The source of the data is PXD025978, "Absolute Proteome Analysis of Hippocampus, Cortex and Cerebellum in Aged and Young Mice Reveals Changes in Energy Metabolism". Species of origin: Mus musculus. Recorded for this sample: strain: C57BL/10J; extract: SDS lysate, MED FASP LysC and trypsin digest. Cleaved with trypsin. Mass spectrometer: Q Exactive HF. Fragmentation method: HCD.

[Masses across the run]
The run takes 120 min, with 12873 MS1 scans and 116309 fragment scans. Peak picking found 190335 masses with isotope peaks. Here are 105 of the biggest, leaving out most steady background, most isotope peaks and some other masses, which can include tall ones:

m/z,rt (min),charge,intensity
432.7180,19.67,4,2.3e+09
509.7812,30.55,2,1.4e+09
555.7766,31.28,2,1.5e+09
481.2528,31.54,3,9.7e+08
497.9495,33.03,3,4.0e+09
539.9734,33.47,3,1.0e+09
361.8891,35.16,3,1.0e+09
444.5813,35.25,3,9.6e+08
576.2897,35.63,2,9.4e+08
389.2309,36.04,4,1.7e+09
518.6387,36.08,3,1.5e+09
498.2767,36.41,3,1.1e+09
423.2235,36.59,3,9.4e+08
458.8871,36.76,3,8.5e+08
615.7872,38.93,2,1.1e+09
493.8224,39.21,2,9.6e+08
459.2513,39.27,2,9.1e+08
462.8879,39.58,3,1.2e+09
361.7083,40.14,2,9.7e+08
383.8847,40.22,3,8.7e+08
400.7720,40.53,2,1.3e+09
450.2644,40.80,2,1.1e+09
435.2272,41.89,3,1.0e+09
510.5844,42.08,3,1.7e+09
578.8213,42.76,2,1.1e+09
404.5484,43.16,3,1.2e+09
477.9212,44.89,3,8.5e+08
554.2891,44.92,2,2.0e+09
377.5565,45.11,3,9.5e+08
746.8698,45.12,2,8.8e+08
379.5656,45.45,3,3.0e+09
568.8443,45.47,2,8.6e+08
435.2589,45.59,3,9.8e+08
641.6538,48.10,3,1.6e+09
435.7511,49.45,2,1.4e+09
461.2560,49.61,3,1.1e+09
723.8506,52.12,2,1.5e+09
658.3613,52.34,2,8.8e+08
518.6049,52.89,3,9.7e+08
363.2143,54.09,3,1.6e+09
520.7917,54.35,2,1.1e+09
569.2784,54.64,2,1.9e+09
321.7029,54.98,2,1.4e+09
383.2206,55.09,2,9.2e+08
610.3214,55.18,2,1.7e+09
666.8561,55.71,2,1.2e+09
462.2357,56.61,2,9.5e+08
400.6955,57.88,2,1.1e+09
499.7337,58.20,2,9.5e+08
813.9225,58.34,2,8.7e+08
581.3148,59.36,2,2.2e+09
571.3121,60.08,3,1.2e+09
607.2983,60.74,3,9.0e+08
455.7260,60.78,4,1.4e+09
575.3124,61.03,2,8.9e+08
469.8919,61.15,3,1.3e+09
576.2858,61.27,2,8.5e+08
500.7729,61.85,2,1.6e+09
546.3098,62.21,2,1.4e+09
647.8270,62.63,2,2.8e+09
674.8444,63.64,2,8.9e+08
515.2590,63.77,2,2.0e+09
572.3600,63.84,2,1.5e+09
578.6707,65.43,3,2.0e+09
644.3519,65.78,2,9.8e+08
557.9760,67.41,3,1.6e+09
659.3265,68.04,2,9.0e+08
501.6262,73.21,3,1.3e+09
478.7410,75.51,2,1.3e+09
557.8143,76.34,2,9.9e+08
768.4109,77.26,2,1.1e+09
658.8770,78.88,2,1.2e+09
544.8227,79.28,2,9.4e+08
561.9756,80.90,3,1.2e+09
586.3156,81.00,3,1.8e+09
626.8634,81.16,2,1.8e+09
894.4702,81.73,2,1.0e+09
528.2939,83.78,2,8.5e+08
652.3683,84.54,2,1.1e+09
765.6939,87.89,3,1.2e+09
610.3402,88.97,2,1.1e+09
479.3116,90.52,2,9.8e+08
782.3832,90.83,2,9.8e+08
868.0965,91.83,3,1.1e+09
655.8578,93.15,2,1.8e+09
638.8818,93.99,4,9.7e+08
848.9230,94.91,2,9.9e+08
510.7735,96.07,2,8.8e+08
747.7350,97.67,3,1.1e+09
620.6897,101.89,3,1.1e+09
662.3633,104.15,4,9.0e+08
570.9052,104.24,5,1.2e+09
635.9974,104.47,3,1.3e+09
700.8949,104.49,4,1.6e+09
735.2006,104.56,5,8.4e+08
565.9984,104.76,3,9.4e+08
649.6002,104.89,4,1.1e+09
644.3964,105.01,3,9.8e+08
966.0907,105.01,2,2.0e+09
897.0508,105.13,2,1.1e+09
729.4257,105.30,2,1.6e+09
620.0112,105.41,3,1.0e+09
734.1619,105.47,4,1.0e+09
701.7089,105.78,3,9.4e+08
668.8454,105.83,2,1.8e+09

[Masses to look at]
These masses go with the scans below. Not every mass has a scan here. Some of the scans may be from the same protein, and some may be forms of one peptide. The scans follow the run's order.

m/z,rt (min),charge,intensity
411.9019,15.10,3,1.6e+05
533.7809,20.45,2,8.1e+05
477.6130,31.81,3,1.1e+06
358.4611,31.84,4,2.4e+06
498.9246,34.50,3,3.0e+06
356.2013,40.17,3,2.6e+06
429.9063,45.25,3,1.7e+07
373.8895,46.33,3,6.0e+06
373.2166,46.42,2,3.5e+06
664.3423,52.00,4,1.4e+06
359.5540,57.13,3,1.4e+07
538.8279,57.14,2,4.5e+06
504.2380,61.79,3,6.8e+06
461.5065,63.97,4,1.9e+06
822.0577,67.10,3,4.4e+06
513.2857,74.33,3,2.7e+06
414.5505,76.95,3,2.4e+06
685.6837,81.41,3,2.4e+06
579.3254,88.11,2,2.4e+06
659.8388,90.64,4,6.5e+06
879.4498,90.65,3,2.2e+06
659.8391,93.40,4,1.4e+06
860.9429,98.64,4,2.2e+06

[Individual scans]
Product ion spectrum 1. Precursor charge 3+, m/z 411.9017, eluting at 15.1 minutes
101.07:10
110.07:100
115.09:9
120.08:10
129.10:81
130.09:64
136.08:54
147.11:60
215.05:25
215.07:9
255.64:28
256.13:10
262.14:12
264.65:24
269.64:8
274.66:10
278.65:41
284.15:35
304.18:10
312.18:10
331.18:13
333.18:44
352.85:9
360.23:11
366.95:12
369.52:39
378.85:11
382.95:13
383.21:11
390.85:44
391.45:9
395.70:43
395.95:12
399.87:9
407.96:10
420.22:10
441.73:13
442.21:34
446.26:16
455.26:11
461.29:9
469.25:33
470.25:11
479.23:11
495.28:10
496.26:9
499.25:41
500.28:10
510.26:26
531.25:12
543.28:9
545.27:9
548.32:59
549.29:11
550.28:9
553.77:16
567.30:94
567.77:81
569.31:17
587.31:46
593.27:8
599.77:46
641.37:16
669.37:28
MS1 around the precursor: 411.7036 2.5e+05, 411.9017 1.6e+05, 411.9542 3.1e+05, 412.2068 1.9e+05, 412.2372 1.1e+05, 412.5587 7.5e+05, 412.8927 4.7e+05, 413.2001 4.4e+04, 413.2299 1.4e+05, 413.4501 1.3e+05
Proposed sequence: RLETSVSTGRK, confident, 99%
Protein: Peroxisomal membrane protein 11A (Pex11a, Q9Z211)
Interpreted peaks:
* 147.11 = y1
* 360.23 = y3
* 461.29 = y4
* 548.32 = y5
* 274.66 = y5^2
* 500.28 = b4
* 587.31 = b5
* 129.10 = y1-H2O
* 130.09 = y1-NH3
* 569.31 = b5-H2O
* 669.37 = b6-NH3

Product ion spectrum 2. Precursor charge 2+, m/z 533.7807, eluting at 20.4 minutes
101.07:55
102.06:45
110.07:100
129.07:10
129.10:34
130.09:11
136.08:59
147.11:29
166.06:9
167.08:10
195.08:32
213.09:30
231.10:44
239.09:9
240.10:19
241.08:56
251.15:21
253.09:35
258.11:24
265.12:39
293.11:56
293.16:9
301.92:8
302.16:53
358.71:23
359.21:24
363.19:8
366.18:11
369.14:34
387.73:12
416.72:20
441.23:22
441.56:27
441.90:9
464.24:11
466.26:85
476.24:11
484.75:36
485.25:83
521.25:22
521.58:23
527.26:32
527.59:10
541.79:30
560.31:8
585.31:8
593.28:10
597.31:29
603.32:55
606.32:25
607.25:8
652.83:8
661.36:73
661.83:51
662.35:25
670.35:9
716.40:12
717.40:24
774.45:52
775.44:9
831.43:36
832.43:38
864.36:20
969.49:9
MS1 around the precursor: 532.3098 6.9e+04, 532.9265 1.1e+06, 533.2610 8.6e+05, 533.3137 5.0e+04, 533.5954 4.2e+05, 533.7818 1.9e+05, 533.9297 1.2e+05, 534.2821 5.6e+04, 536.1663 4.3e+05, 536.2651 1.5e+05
Proposed sequence: YEITEQRK, leaning, 70%
Protein: Large ribosomal subunit protein eL6 (Rpl6, P47911), if the peptide is right
Interpreted peaks:
* 147.11 = y1
* 560.31 = y4
* 661.36 = y5
* 774.45 = y6
* 387.73 = y6^2
* 293.11 = b2
* 129.10 = y1-H2O
* 130.09 = y1-NH3
* 265.12 = a2
* 101.07 = immonium Q
* 102.06 = immonium E
* 136.08 = immonium Y

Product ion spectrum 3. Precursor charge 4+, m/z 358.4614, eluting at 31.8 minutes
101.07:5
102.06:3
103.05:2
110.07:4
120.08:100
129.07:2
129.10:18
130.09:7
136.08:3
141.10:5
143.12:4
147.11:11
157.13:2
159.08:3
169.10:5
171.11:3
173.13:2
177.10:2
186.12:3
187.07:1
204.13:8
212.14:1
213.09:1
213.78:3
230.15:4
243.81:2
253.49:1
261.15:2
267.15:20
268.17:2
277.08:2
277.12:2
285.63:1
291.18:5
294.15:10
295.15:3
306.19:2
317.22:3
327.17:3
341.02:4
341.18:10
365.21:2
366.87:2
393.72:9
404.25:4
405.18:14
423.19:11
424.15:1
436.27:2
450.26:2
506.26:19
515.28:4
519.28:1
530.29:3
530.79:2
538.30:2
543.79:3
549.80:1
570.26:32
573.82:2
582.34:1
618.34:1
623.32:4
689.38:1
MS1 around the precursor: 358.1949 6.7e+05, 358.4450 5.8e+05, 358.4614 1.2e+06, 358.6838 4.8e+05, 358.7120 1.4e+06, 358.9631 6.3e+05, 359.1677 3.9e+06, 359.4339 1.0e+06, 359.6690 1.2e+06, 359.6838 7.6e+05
Proposed sequence: PAVAPRHGLQSLGK, confident, 99%
Protein: Protein PRRC2A (Prrc2a, Q7TSC1)
Interpreted peaks:
* 147.11 = y1
* 204.13 = y2
* 317.22 = y3
* 404.25 = y4
* 582.34 = y11^2
* 169.10 = b2
* 268.17 = b3
* 365.21 = b7^2
* 243.81 = b7^3
* 393.72 = b8^2
* 450.26 = b9^2
* 129.10 = y1-H2O
* 130.09 = y1-NH3
* 186.12 = y2-H2O
* 515.28 = y5-NH3
* 538.30 = y10-NH3^2
* 573.82 = y11-NH3^2
* 141.10 = a2
* 101.07 = immonium Q
* 110.07 = immonium H

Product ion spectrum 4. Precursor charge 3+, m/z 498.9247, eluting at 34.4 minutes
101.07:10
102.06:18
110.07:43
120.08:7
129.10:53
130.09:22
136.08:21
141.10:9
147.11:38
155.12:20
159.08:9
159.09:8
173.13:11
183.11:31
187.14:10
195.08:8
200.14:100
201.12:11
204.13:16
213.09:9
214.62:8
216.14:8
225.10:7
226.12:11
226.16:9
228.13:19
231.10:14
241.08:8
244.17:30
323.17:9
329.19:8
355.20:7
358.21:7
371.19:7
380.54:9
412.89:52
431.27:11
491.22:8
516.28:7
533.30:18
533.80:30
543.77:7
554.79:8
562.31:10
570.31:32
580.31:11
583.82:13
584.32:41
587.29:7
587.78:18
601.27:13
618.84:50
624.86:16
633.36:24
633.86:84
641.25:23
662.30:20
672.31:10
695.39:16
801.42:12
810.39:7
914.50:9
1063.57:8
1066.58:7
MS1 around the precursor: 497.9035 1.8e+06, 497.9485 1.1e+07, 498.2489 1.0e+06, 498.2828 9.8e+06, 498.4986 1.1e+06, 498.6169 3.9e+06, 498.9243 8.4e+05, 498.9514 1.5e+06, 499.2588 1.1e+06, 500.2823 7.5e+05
Proposed sequence: EEPPQLSGPEAGRK, confident, 99%
Protein: Protein PRRC2A (Prrc2a, Q7TSC1)
Interpreted peaks:
* 147.11 = y1
* 431.27 = y4
* 216.14 = y4^2
* 329.19 = y6^2
* 801.42 = y8
* 914.50 = y9
* 570.31 = y11^2
* 380.54 = y11^3
* 618.84 = y12^2
* 412.89 = y12^3
* 129.10 = y1-H2O
* 130.09 = y1-NH3
* 241.08 = b2-H2O
* 102.06 = a1
* 231.10 = a2
* 101.07 = immonium Q

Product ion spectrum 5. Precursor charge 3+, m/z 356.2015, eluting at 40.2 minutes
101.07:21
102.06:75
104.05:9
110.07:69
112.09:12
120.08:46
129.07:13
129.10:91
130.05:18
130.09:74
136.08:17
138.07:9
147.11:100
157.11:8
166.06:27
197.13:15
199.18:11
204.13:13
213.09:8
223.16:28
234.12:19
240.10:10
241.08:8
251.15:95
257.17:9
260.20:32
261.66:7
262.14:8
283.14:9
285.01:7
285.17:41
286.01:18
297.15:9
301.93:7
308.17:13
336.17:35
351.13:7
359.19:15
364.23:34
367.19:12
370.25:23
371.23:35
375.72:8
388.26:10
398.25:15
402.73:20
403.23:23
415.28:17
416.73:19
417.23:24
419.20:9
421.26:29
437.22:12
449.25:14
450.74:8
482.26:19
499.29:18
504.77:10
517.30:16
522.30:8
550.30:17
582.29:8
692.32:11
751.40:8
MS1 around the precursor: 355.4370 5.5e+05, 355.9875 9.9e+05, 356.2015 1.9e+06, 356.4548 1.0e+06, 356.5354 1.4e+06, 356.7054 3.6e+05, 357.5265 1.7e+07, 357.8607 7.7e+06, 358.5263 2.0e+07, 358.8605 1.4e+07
Proposed sequence: IHLGEEQLK, confident, 99%
Protein: Protein Shroom2 (Shroom2, A2ALU4)
Interpreted peaks:
* 147.11 = y1
* 260.20 = y2
* 388.26 = y3
* 517.30 = y4
* 251.15 = b2
* 364.23 = b3
* 421.26 = b4
* 550.30 = b5
* 129.10 = y1-H2O
* 130.09 = y1-NH3
* 371.23 = y3-NH3
* 499.29 = y4-H2O
* 223.16 = a2
* 522.30 = a5
* 437.22 = HLGE internal
* 101.07 = immonium Q
* 102.06 = immonium E
* 110.07 = immonium H

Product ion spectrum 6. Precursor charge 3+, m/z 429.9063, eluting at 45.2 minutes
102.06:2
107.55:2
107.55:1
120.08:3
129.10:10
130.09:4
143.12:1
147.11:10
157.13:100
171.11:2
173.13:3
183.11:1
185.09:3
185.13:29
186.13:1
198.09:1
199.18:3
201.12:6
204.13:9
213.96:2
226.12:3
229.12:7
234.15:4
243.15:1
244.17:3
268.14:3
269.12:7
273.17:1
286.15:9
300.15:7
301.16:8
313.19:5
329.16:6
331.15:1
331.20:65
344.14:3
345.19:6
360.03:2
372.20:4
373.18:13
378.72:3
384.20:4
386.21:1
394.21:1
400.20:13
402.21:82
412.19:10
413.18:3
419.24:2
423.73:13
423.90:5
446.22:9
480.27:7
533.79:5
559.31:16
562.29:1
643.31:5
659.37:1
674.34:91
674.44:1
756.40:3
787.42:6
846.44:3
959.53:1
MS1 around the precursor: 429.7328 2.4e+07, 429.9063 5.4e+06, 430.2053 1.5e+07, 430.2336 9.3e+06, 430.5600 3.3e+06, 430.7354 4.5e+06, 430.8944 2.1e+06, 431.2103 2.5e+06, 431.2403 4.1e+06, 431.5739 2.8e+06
Proposed sequence: no confident match

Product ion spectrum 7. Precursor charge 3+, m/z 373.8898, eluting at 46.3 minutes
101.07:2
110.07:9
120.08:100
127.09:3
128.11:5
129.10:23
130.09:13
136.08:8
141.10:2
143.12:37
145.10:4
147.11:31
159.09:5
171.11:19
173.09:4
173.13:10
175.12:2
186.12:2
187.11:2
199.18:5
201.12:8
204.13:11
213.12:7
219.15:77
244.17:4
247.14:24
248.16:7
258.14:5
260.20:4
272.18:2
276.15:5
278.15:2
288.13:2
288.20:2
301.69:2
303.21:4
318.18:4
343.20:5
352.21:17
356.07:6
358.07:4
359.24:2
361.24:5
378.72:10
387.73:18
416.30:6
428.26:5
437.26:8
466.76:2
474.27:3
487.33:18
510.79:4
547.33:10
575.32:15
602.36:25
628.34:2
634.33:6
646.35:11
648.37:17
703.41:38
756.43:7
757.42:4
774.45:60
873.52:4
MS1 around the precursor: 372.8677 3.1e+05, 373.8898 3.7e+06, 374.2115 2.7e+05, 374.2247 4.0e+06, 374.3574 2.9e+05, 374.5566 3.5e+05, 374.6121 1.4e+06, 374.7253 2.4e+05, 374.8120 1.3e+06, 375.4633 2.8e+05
Proposed sequence: VFVATDAIRK, confident, 99%
Protein: GDP-fucose protein O-fucosyltransferase 2 (Pofut2, Q8VHI3)
Interpreted peaks:
* 147.11 = y1
* 303.21 = y2
* 416.30 = y3
* 487.33 = y4
* 244.17 = y4^2
* 602.36 = y5
* 301.69 = y5^2
* 703.41 = y6
* 352.21 = y6^2
* 774.45 = y7
* 387.73 = y7^2
* 873.52 = y8
* 437.26 = y8^2
* 510.79 = y9^2
* 247.14 = b2
* 129.10 = y1-H2O
* 130.09 = y1-NH3
* 343.20 = y6-H2O^2
* 756.43 = y7-H2O
* 757.42 = y7-NH3
* 378.72 = y7-H2O^2
* 428.26 = y8-H2O^2
* 219.15 = a2
* 143.12 = VA-CO internal
* 145.10 = AT-CO internal
* 171.11 = VA internal
* 173.09 = AT internal
* 318.18 = FVA internal
* 120.08 = immonium F

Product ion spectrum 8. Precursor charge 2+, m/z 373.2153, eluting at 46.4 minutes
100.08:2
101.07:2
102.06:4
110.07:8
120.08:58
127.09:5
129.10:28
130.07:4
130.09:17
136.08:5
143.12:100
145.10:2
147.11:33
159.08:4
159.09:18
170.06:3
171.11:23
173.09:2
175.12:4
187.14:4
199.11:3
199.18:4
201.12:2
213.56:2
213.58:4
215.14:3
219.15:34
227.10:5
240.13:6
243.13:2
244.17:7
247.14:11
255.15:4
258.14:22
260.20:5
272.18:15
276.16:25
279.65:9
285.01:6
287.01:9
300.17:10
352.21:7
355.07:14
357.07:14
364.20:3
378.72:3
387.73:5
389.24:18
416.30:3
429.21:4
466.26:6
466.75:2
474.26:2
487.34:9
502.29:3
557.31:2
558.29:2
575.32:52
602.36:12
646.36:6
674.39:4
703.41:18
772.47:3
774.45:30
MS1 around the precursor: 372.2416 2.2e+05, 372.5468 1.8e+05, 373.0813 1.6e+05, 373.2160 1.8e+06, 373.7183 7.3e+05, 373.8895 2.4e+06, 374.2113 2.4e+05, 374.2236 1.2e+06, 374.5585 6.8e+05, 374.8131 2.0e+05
Proposed sequence: AVTELGR, tentative, 55%; else ATQQGLK, doubtful, 15%
Interpreted peaks (first sequence):
* 175.12 = y1
* 474.26 = y4
* 575.32 = y5
* 674.39 = y6
* 171.11 = b2
* 557.31 = y5-H2O
* 558.29 = y5-NH3
* 279.65 = y5-NH3^2
* 143.12 = a2
* 244.17 = a3
* 364.20 = precursor-H2O^2
* 102.06 = immonium E

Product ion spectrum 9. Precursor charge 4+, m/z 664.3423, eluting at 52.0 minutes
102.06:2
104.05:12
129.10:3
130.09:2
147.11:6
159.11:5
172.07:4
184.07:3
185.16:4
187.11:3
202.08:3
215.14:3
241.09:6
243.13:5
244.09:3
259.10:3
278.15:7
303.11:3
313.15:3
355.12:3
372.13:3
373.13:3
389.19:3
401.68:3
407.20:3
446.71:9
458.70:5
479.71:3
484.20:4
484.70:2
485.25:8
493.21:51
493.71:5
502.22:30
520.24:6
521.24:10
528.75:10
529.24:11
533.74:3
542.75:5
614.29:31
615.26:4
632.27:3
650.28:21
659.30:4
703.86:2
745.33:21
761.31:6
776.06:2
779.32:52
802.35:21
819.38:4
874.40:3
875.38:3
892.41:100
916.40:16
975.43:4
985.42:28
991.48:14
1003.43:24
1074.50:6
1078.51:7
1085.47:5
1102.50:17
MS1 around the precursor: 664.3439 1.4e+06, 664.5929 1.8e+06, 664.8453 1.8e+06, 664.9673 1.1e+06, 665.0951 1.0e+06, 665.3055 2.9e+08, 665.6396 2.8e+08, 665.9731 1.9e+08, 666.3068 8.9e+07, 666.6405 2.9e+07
Proposed sequence: AVGTPGANAGGAGPGISAMSRGDLSQRAK, tentative, 60%
Protein: Protein PRRC2A (Prrc2a, Q7TSC1), if the peptide is right
Interpreted peaks:
* 147.11 = y1
* 703.86 = y13^2
* 776.06 = y25^3
* 1078.51 = b14
* 129.10 = y1-H2O
* 130.09 = y1-NH3
* 104.05 = immonium M
Probable second peptide in the scan: NRDVEMGNSVIEENEMK [z=3] - y2 278.15, y3 407.20, b4 485.25, y4 521.24, b5 614.29, y5 650.28, b6 745.33, y6 779.32, b7 802.35, y7 892.41, b8 916.40, y8 991.48, b9 1003.43, b10 1102.50

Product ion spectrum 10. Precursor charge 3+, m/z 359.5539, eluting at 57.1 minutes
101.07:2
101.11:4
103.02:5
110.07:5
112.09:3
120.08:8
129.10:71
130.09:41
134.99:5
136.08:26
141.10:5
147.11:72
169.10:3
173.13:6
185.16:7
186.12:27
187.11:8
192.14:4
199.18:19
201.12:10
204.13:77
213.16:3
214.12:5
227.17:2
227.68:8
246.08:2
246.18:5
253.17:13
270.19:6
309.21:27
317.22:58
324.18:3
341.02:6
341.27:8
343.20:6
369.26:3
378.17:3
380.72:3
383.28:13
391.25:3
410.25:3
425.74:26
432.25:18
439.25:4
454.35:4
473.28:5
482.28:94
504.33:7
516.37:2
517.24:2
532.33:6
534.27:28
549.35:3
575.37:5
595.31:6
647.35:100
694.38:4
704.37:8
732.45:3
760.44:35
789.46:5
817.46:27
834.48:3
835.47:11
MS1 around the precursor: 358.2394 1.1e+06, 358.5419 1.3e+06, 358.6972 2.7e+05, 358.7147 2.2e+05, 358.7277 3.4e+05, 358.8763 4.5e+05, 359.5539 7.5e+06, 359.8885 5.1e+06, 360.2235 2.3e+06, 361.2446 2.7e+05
Proposed sequence: LLRVYDLGK, confident, 99%
Protein: Splicing factor 3B subunit 3 (Sf3b3, Q921M3)
Interpreted peaks:
* 147.11 = y1
* 204.13 = y2
* 317.22 = y3
* 432.25 = y4
* 595.31 = y5
* 694.38 = y6
* 425.74 = y7^2
* 482.28 = y8^2
* 227.17 = b2
* 383.28 = b3
* 192.14 = b3^2
* 760.44 = b6
* 380.72 = b6^2
* 129.10 = y1-H2O
* 130.09 = y1-NH3
* 186.12 = y2-H2O
* 187.11 = y2-NH3
* 473.28 = y8-H2O^2
* 199.18 = a2
* 270.19 = LR internal
* 369.26 = LRV internal
* 378.17 = VYD internal
* 532.33 = LRVY internal
* 534.27 = RVYD internal
* 101.11 = immonium K
* 112.09 = immonium R-NH3
* 136.08 = immonium Y

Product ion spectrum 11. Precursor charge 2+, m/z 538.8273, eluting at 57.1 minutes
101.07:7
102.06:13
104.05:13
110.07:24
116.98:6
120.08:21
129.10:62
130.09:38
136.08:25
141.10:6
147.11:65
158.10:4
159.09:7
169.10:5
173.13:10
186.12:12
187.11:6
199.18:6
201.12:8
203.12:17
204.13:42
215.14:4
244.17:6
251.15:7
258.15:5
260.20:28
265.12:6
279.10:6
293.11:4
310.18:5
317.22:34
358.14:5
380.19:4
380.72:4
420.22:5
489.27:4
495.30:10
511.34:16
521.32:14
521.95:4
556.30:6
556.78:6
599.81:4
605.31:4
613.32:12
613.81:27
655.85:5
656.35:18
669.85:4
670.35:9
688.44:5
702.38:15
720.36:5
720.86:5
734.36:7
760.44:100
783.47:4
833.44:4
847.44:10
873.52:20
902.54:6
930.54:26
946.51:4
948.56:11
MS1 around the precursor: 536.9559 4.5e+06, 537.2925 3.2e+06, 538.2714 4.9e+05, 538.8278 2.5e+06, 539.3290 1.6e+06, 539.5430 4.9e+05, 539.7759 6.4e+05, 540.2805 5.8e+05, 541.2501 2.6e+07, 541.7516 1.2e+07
The same neutral mass as scan 10, in a different charge state and at about the same time. Recurring here: that scan's b6, b6^2, y1, y2 and y3.
Proposed sequence: LLRVYDLGK, fairly confident, 90%
Protein: Splicing factor 3B subunit 3 (Sf3b3, Q921M3)
Interpreted peaks:
* 147.11 = y1
* 204.13 = y2
* 317.22 = y3
* 760.44 = b6
* 380.72 = b6^2
* 873.52 = b7
* 930.54 = b8
* 129.10 = y1-H2O
* 130.09 = y1-NH3
* 186.12 = y2-H2O
* 187.11 = y2-NH3
* 199.18 = a2
* 279.10 = YD internal
* 136.08 = immonium Y

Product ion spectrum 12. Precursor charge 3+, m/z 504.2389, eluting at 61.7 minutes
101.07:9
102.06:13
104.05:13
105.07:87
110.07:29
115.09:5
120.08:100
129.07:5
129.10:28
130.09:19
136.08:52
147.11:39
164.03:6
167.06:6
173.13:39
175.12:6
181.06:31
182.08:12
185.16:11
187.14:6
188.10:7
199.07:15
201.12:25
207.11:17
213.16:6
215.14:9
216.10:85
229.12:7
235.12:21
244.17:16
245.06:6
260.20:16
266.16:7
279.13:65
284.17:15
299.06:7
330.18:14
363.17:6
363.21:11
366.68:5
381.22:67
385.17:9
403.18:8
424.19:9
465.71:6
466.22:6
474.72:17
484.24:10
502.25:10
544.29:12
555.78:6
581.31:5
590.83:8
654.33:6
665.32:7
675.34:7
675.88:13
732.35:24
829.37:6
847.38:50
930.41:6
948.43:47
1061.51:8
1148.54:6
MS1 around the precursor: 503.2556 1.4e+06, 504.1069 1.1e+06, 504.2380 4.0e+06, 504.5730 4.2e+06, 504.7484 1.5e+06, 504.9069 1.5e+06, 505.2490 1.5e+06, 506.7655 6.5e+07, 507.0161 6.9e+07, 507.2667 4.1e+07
Proposed sequence: SQFSLTN[+0.9840]GMYPHK, confident, 99%
Protein: Large ribosomal subunit protein eL6 (Rpl6, P47911)
Interpreted peaks:
* 147.11 = y1
* 284.17 = y2
* 381.22 = y3
* 544.29 = y4
* 732.35 = y6
* 366.68 = y6^2
* 847.38 = y7
* 424.19 = y7^2
* 948.43 = y8
* 474.72 = y8^2
* 1061.51 = y9
* 1148.54 = y10
* 216.10 = b2
* 363.17 = b3
* 129.10 = y1-H2O
* 130.09 = y1-NH3
* 266.16 = y2-H2O
* 363.21 = y3-H2O
* 930.41 = y8-H2O
* 465.71 = y8-H2O^2
* 199.07 = b2-NH3
* 188.10 = a2
* 173.13 = SL-CO internal
* 187.14 = LT-CO internal
* 201.12 = SL internal
* 215.14 = LT internal
* 235.12 = PH internal
* 101.07 = immonium Q
* 104.05 = immonium M
* 110.07 = immonium H
* 120.08 = immonium F
* 136.08 = immonium Y

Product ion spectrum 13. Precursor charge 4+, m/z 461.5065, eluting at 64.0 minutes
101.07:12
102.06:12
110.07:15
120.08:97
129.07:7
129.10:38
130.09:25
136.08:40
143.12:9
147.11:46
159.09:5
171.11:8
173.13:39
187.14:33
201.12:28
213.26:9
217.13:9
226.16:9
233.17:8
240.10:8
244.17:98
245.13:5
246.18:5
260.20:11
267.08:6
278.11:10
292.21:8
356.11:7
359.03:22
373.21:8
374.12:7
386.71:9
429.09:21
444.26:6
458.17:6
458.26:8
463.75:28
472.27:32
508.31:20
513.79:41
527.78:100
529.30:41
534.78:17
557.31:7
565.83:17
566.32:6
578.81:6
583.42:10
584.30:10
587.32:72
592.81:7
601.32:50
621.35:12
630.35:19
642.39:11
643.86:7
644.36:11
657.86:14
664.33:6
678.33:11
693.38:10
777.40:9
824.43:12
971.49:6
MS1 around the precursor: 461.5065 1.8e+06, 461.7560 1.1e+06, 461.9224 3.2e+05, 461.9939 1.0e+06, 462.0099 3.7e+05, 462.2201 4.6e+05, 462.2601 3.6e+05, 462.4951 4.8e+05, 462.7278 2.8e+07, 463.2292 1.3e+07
Proposed sequence: SGCRRIVPGQFLAVDPK, confident, 99%
Protein: Splicing factor 3B subunit 3 (Sf3b3, Q921M3)
Interpreted peaks:
* 147.11 = y1
* 244.17 = y2
* 458.26 = y4
* 529.30 = y5
* 386.71 = b7^2
* 463.75 = b9^2
* 527.78 = b10^2
* 601.32 = b11^2
* 657.86 = b12^2
* 693.38 = b13^2
* 129.10 = y1-H2O
* 130.09 = y1-NH3
* 226.16 = y2-H2O
* 592.81 = b11-NH3^2
* 143.12 = AV-CO internal
* 171.11 = AV internal
* 101.07 = immonium Q
* 120.08 = immonium F

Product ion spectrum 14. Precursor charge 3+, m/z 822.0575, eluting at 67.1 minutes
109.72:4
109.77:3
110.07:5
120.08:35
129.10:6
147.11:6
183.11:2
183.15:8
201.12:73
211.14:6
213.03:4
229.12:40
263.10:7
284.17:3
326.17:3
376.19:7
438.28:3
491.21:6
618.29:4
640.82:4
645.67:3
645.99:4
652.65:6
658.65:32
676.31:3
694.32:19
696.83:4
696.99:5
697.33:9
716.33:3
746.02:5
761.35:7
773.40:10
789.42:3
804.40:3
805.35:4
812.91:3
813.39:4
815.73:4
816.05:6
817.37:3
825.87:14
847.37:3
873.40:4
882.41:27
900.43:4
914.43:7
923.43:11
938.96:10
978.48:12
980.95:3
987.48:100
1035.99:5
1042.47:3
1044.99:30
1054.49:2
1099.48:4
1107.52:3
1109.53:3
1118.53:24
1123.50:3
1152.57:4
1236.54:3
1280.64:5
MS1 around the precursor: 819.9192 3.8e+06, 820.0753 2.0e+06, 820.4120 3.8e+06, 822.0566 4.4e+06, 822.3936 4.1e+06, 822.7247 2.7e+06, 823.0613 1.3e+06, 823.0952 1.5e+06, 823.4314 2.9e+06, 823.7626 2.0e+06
Proposed sequence: unidentified

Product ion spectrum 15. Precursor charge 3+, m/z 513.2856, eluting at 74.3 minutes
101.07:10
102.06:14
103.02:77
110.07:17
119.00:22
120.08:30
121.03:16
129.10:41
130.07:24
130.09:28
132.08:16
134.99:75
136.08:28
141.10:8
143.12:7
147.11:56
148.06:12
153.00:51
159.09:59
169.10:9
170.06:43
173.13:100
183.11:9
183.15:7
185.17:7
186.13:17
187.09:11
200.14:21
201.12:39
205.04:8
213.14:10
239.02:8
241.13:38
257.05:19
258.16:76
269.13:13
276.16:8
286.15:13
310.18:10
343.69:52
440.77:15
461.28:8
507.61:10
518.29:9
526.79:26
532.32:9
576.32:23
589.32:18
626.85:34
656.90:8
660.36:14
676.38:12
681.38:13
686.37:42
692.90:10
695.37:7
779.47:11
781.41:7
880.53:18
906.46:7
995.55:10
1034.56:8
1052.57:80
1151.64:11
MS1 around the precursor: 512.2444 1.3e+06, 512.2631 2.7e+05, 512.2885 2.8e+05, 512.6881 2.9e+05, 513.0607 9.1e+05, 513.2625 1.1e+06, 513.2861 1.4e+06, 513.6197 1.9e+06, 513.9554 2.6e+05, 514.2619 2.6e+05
Proposed sequence: WVTVGDTSLRIYK, confident, 99%
Protein: B-cell CLL/lymphoma 7 protein family member A (Bcl7a, Q9CXE2)
Interpreted peaks:
* 147.11 = y1
* 310.18 = y2
* 880.53 = y7
* 440.77 = y7^2
* 995.55 = y8
* 1052.57 = y9
* 526.79 = y9^2
* 1151.64 = y10
* 576.32 = y10^2
* 626.85 = y11^2
* 676.38 = y12^2
* 286.15 = b2
* 129.10 = y1-H2O
* 130.09 = y1-NH3
* 1034.56 = y9-H2O
* 258.16 = a2
* 507.61 = precursor-NH3^3
* 136.08 = immonium Y
* 159.09 = immonium W

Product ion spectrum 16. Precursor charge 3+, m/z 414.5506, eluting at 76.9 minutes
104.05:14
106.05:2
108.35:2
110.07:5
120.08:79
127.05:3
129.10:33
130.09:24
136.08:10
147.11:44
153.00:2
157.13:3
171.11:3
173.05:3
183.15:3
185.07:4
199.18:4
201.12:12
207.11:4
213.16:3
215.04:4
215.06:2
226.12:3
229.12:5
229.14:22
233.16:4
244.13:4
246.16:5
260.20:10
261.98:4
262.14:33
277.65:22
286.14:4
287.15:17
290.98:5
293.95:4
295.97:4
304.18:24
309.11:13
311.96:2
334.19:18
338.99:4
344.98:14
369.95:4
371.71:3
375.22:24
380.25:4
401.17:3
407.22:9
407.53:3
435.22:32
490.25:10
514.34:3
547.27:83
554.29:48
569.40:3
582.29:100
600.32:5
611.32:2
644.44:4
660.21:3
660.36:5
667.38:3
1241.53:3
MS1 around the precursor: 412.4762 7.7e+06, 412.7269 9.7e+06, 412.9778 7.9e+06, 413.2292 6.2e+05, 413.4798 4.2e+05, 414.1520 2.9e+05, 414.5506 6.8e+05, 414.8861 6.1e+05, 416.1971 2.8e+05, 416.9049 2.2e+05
Proposed sequence: FRMFIGDLDK, confident, 99%
Protein: Protein Shroom2 (Shroom2, A2ALU4)
Interpreted peaks:
* 147.11 = y1
* 262.14 = y2
* 375.22 = y3
* 490.25 = y4
* 547.27 = y5
* 660.36 = y6
* 304.18 = b2
* 435.22 = b3
* 582.29 = b4
* 129.10 = y1-H2O
* 130.09 = y1-NH3
* 244.13 = y2-H2O
* 287.15 = b2-NH3
* 407.22 = a3
* 554.29 = a4
* 171.11 = IG internal
* 173.05 = GD internal
* 286.14 = IGD internal
* 401.17 = GDLD internal
* 104.05 = immonium M
* 120.08 = immonium F

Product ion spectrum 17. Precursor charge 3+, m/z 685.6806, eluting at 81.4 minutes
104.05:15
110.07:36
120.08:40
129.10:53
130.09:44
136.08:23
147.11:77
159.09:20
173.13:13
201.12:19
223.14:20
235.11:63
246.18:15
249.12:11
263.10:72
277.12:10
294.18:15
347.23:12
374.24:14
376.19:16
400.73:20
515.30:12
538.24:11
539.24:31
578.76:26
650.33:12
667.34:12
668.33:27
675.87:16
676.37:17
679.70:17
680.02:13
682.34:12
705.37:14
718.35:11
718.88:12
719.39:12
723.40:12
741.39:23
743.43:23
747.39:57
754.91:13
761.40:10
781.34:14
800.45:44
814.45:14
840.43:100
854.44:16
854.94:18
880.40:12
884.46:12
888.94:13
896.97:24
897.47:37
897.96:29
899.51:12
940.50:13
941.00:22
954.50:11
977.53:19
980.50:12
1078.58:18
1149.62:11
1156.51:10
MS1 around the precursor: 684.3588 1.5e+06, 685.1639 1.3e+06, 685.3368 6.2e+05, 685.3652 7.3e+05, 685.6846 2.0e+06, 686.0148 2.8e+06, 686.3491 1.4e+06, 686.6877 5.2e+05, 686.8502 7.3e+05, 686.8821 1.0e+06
Proposed sequence: DFIWGHREDVPSLEGAVK, confident, 99%
Protein: GDP-fucose protein O-fucosyltransferase 2 (Pofut2, Q8VHI3)
Interpreted peaks:
* 147.11 = y1
* 246.18 = y2
* 374.24 = y4
* 800.45 = y8
* 400.73 = y8^2
* 899.51 = y9
* 718.88 = y13^2
* 747.39 = y14^2
* 840.43 = y15^2
* 896.97 = y16^2
* 263.10 = b2
* 376.19 = b3
* 1156.51 = b9
* 578.76 = b9^2
* 129.10 = y1-H2O
* 130.09 = y1-NH3
* 235.11 = a2
* 173.13 = SL-CO internal
* 201.12 = SL internal
* 538.24 = HRED internal
* 110.07 = immonium H
* 120.08 = immonium F
* 159.09 = immonium W
* 897.47 = y16^2 13C

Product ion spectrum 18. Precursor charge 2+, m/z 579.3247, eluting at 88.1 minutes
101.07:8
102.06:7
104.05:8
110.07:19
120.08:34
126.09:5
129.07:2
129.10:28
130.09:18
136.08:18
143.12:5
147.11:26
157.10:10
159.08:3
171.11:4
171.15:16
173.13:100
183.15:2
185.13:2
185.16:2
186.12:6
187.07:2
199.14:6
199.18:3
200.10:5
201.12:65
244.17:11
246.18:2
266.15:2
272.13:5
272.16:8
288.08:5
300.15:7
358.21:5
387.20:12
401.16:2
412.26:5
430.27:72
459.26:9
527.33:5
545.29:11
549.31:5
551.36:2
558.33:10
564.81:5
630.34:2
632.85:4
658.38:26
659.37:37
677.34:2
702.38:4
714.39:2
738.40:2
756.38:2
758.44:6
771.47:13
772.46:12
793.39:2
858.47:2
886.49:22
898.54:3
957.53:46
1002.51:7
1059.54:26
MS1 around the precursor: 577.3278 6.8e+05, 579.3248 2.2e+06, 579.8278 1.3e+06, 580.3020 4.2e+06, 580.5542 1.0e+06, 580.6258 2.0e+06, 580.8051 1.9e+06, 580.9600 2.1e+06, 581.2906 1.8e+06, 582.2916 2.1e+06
Proposed sequence: SLADILDPSVK, confident, 99%
Protein: Protein Shroom2 (Shroom2, A2ALU4)
Interpreted peaks:
* 147.11 = y1
* 246.18 = y2
* 430.27 = y4
* 545.29 = y5
* 658.38 = y6
* 771.47 = y7
* 886.49 = y8
* 957.53 = y9
* 201.12 = b2
* 272.16 = b3
* 129.10 = y1-H2O
* 130.09 = y1-NH3
* 412.26 = y4-H2O
* 173.13 = a2
* 244.17 = a3
* 159.08 = AD-CO internal
* 185.13 = LA internal
* 187.07 = AD internal
* 300.15 = LAD internal

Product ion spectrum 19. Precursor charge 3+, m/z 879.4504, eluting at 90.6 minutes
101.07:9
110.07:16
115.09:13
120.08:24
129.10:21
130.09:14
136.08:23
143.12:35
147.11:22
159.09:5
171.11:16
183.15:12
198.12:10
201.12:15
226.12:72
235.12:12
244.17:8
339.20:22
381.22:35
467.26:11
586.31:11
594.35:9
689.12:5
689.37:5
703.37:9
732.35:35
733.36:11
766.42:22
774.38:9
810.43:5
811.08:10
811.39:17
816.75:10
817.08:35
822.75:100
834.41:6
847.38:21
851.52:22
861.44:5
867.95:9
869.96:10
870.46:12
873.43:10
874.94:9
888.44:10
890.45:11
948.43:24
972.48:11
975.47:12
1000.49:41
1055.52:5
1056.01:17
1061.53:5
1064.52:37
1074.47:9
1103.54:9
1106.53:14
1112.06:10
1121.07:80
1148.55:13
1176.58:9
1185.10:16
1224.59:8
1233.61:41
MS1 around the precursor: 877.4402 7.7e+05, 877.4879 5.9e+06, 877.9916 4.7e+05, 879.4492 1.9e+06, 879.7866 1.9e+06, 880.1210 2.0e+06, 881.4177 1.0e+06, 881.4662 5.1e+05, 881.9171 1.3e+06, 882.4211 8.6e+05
Against scan 12, the neutral mass is about 1125.63 Da heavier. Recurring here: scan 12's y1, y3, y6, y7, y8 and y10.
Proposed sequence: AVPQLQGYLRSQFSLTN[+0.9840]GMYPHK, confident, 99%
Protein: Large ribosomal subunit protein eL6 (Rpl6, P47911)
Interpreted peaks:
* 147.11 = y1
* 381.22 = y3
* 732.35 = y6
* 847.38 = y7
* 948.43 = y8
* 1148.55 = y10
* 890.45 = y15^2
* 1000.49 = y17^2
* 1064.52 = y18^2
* 1121.07 = y19^2
* 1185.10 = y20^2
* 1233.61 = y21^2
* 822.75 = y21^3
* 171.11 = b2
* 129.10 = y1-H2O
* 130.09 = y1-NH3
* 1055.52 = y18-H2O^2
* 1056.01 = y18-NH3^2
* 1112.06 = y19-H2O^2
* 1176.58 = y20-NH3^2
* 1224.59 = y21-H2O^2
* 143.12 = a2
* 873.43 = precursor-H2O^3
* 198.12 = PQ-CO internal
* 201.12 = SL internal
* 226.12 = PQ internal
* 235.12 = PH internal
* 339.20 = PQL internal
* 467.26 = PQLQ internal
* 101.07 = immonium Q
* 110.07 = immonium H
* 120.08 = immonium F
* 136.08 = immonium Y

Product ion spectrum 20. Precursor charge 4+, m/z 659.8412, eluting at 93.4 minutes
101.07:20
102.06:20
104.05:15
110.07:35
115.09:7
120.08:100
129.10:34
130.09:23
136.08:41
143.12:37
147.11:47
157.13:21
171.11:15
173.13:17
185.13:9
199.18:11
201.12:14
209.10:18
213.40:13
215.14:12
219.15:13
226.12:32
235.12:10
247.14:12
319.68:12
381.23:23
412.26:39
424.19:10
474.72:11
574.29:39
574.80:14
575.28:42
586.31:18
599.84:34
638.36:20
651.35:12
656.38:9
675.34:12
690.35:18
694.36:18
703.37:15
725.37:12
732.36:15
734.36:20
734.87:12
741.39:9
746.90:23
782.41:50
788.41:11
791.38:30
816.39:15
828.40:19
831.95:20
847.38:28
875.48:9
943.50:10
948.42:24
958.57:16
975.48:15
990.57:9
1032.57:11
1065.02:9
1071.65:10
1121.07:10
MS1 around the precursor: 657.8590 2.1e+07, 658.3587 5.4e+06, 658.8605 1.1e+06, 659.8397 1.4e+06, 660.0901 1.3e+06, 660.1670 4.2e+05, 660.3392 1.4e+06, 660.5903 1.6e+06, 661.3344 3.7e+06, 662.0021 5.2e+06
Same neutral mass as scan 19, in a different charge state, but 3 min later. Recurring here: that scan's b2, y1, y3, y7, y8 and y19^2.
Proposed sequence: AVPQLQGYLRSQFSLTN[+0.9840]GMYPHK, fairly confident, 90%
Protein: Large ribosomal subunit protein eL6 (Rpl6, P47911)
Interpreted peaks:
* 147.11 = y1
* 381.23 = y3
* 847.38 = y7
* 424.19 = y7^2
* 948.42 = y8
* 474.72 = y8^2
* 1121.07 = y19^2
* 171.11 = b2
* 788.41 = b14^2
* 129.10 = y1-H2O
* 130.09 = y1-NH3
* 143.12 = a2
* 101.07 = immonium Q
* 104.05 = immonium M
* 110.07 = immonium H
* 120.08 = immonium F
* 136.08 = immonium Y

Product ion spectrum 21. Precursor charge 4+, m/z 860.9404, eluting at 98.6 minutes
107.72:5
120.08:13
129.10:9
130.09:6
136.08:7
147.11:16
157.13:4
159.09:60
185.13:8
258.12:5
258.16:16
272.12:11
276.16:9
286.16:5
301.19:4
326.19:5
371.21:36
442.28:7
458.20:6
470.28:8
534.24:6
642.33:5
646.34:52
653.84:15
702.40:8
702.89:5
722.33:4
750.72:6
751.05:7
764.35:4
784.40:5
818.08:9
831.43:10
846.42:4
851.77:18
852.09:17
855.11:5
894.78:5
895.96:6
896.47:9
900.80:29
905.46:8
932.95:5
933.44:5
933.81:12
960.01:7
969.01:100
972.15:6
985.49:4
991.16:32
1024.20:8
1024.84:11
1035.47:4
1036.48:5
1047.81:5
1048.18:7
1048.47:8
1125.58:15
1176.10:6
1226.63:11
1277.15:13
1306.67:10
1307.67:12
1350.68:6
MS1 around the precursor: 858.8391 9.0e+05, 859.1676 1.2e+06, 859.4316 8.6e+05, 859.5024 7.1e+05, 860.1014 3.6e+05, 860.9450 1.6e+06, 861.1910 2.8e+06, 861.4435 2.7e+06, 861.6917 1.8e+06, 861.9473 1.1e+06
Proposed sequence: LAWVGDVFTTTPTDPRPLTSPLRQAADEEEK, fairly confident, 90%
Protein: Protein PRRC2A (Prrc2a, Q7TSC1)
Interpreted peaks:
* 147.11 = y1
* 276.16 = y2
* 534.24 = y4
* 969.01 = y17^2
* 646.34 = y17^3
* 1125.58 = y20^2
* 750.72 = y20^3
* 1176.10 = y21^2
* 784.40 = y21^3
* 1226.63 = y22^2
* 818.08 = y22^3
* 1277.15 = y23^2
* 851.77 = y23^3
* 1350.68 = y24^2
* 900.80 = y24^3
* 933.81 = y25^3
* 972.15 = y26^3
* 991.16 = y27^3
* 1024.20 = y28^3
* 185.13 = b2
* 371.21 = b3
* 470.28 = b4
* 642.33 = b6
* 129.10 = y1-H2O
* 130.09 = y1-NH3
* 960.01 = y17-H2O^2
* 157.13 = a2
* 442.28 = a4
* 258.12 = AW internal
* 258.16 = WV-CO internal
* 272.12 = VGD internal
* 286.16 = WV internal
* 458.20 = WVGD internal
* 120.08 = immonium F
* 159.09 = immonium W

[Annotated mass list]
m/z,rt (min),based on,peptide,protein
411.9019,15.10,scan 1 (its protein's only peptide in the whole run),RLETSVSTGRK,Pex11a (rests on one peptide)
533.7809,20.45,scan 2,YEITEQRK (uncertain),"Rpl6, if the peptide is right"
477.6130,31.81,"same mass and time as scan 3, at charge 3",PAVAPRHGLQSLGK,Prrc2a
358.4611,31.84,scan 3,PAVAPRHGLQSLGK,Prrc2a
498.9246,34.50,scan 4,EEPPQLSGPEAGRK,Prrc2a
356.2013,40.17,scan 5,IHLGEEQLK,Shroom2
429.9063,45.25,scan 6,no label,-
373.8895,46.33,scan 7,VFVATDAIRK,Pofut2
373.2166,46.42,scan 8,AVTELGR (uncertain),-
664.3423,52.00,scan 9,AVGTPGANAGGAGPGISAMSRGDLSQRAK (uncertain),"Prrc2a, if the peptide is right"
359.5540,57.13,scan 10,LLRVYDLGK,Sf3b3
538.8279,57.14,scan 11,LLRVYDLGK,Sf3b3
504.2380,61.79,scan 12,SQFSLTN[+0.9840]GMYPHK,Rpl6
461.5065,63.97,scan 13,SGCRRIVPGQFLAVDPK,Sf3b3
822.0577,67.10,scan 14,no label,-
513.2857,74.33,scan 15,WVTVGDTSLRIYK,Bcl7a
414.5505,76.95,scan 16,FRMFIGDLDK,Shroom2
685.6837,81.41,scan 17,DFIWGHREDVPSLEGAVK,Pofut2
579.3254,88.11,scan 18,SLADILDPSVK,Shroom2
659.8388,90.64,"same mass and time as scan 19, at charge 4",AVPQLQGYLRSQFSLTN[+0.9840]GMYPHK,Rpl6
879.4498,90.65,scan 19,AVPQLQGYLRSQFSLTN[+0.9840]GMYPHK,Rpl6
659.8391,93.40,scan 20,AVPQLQGYLRSQFSLTN[+0.9840]GMYPHK,Rpl6
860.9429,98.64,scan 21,LAWVGDVFTTTPTDPRPLTSPLRQAADEEEK,Prrc2a

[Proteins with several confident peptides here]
- Scans 3, 4 and 21: 3 peptides of Protein PRRC2A (Prrc2a, Q7TSC1). These scans cover residues 36-49, 789-819 and 891-904 of its 2158 residues. Scan 9 may belong here too.
- Scans 5, 16 and 18: 3 peptides of Protein Shroom2 (Shroom2, A2ALU4). These scans cover residues 1197-1207, 1353-1362 and 1461-1469 of its 1481 residues.
- Scans 7 and 17: 2 peptides of GDP-fucose protein O-fucosyltransferase 2 (Pofut2, Q8VHI3). These scans cover residues 297-314 and 328-337 of its 429 residues.
- Scans 10, 11 and 13: 2 peptides of Splicing factor 3B subunit 3 (Sf3b3, Q921M3). These scans cover residues 110-126 and 966-974 of its 1217 residues.
- Scans 12, 19 and 20: 2 peptides of Large ribosomal subunit protein eL6 (Rpl6, P47911). These scans cover residues 271-293 of its 296 residues. Scan 2 may belong here too.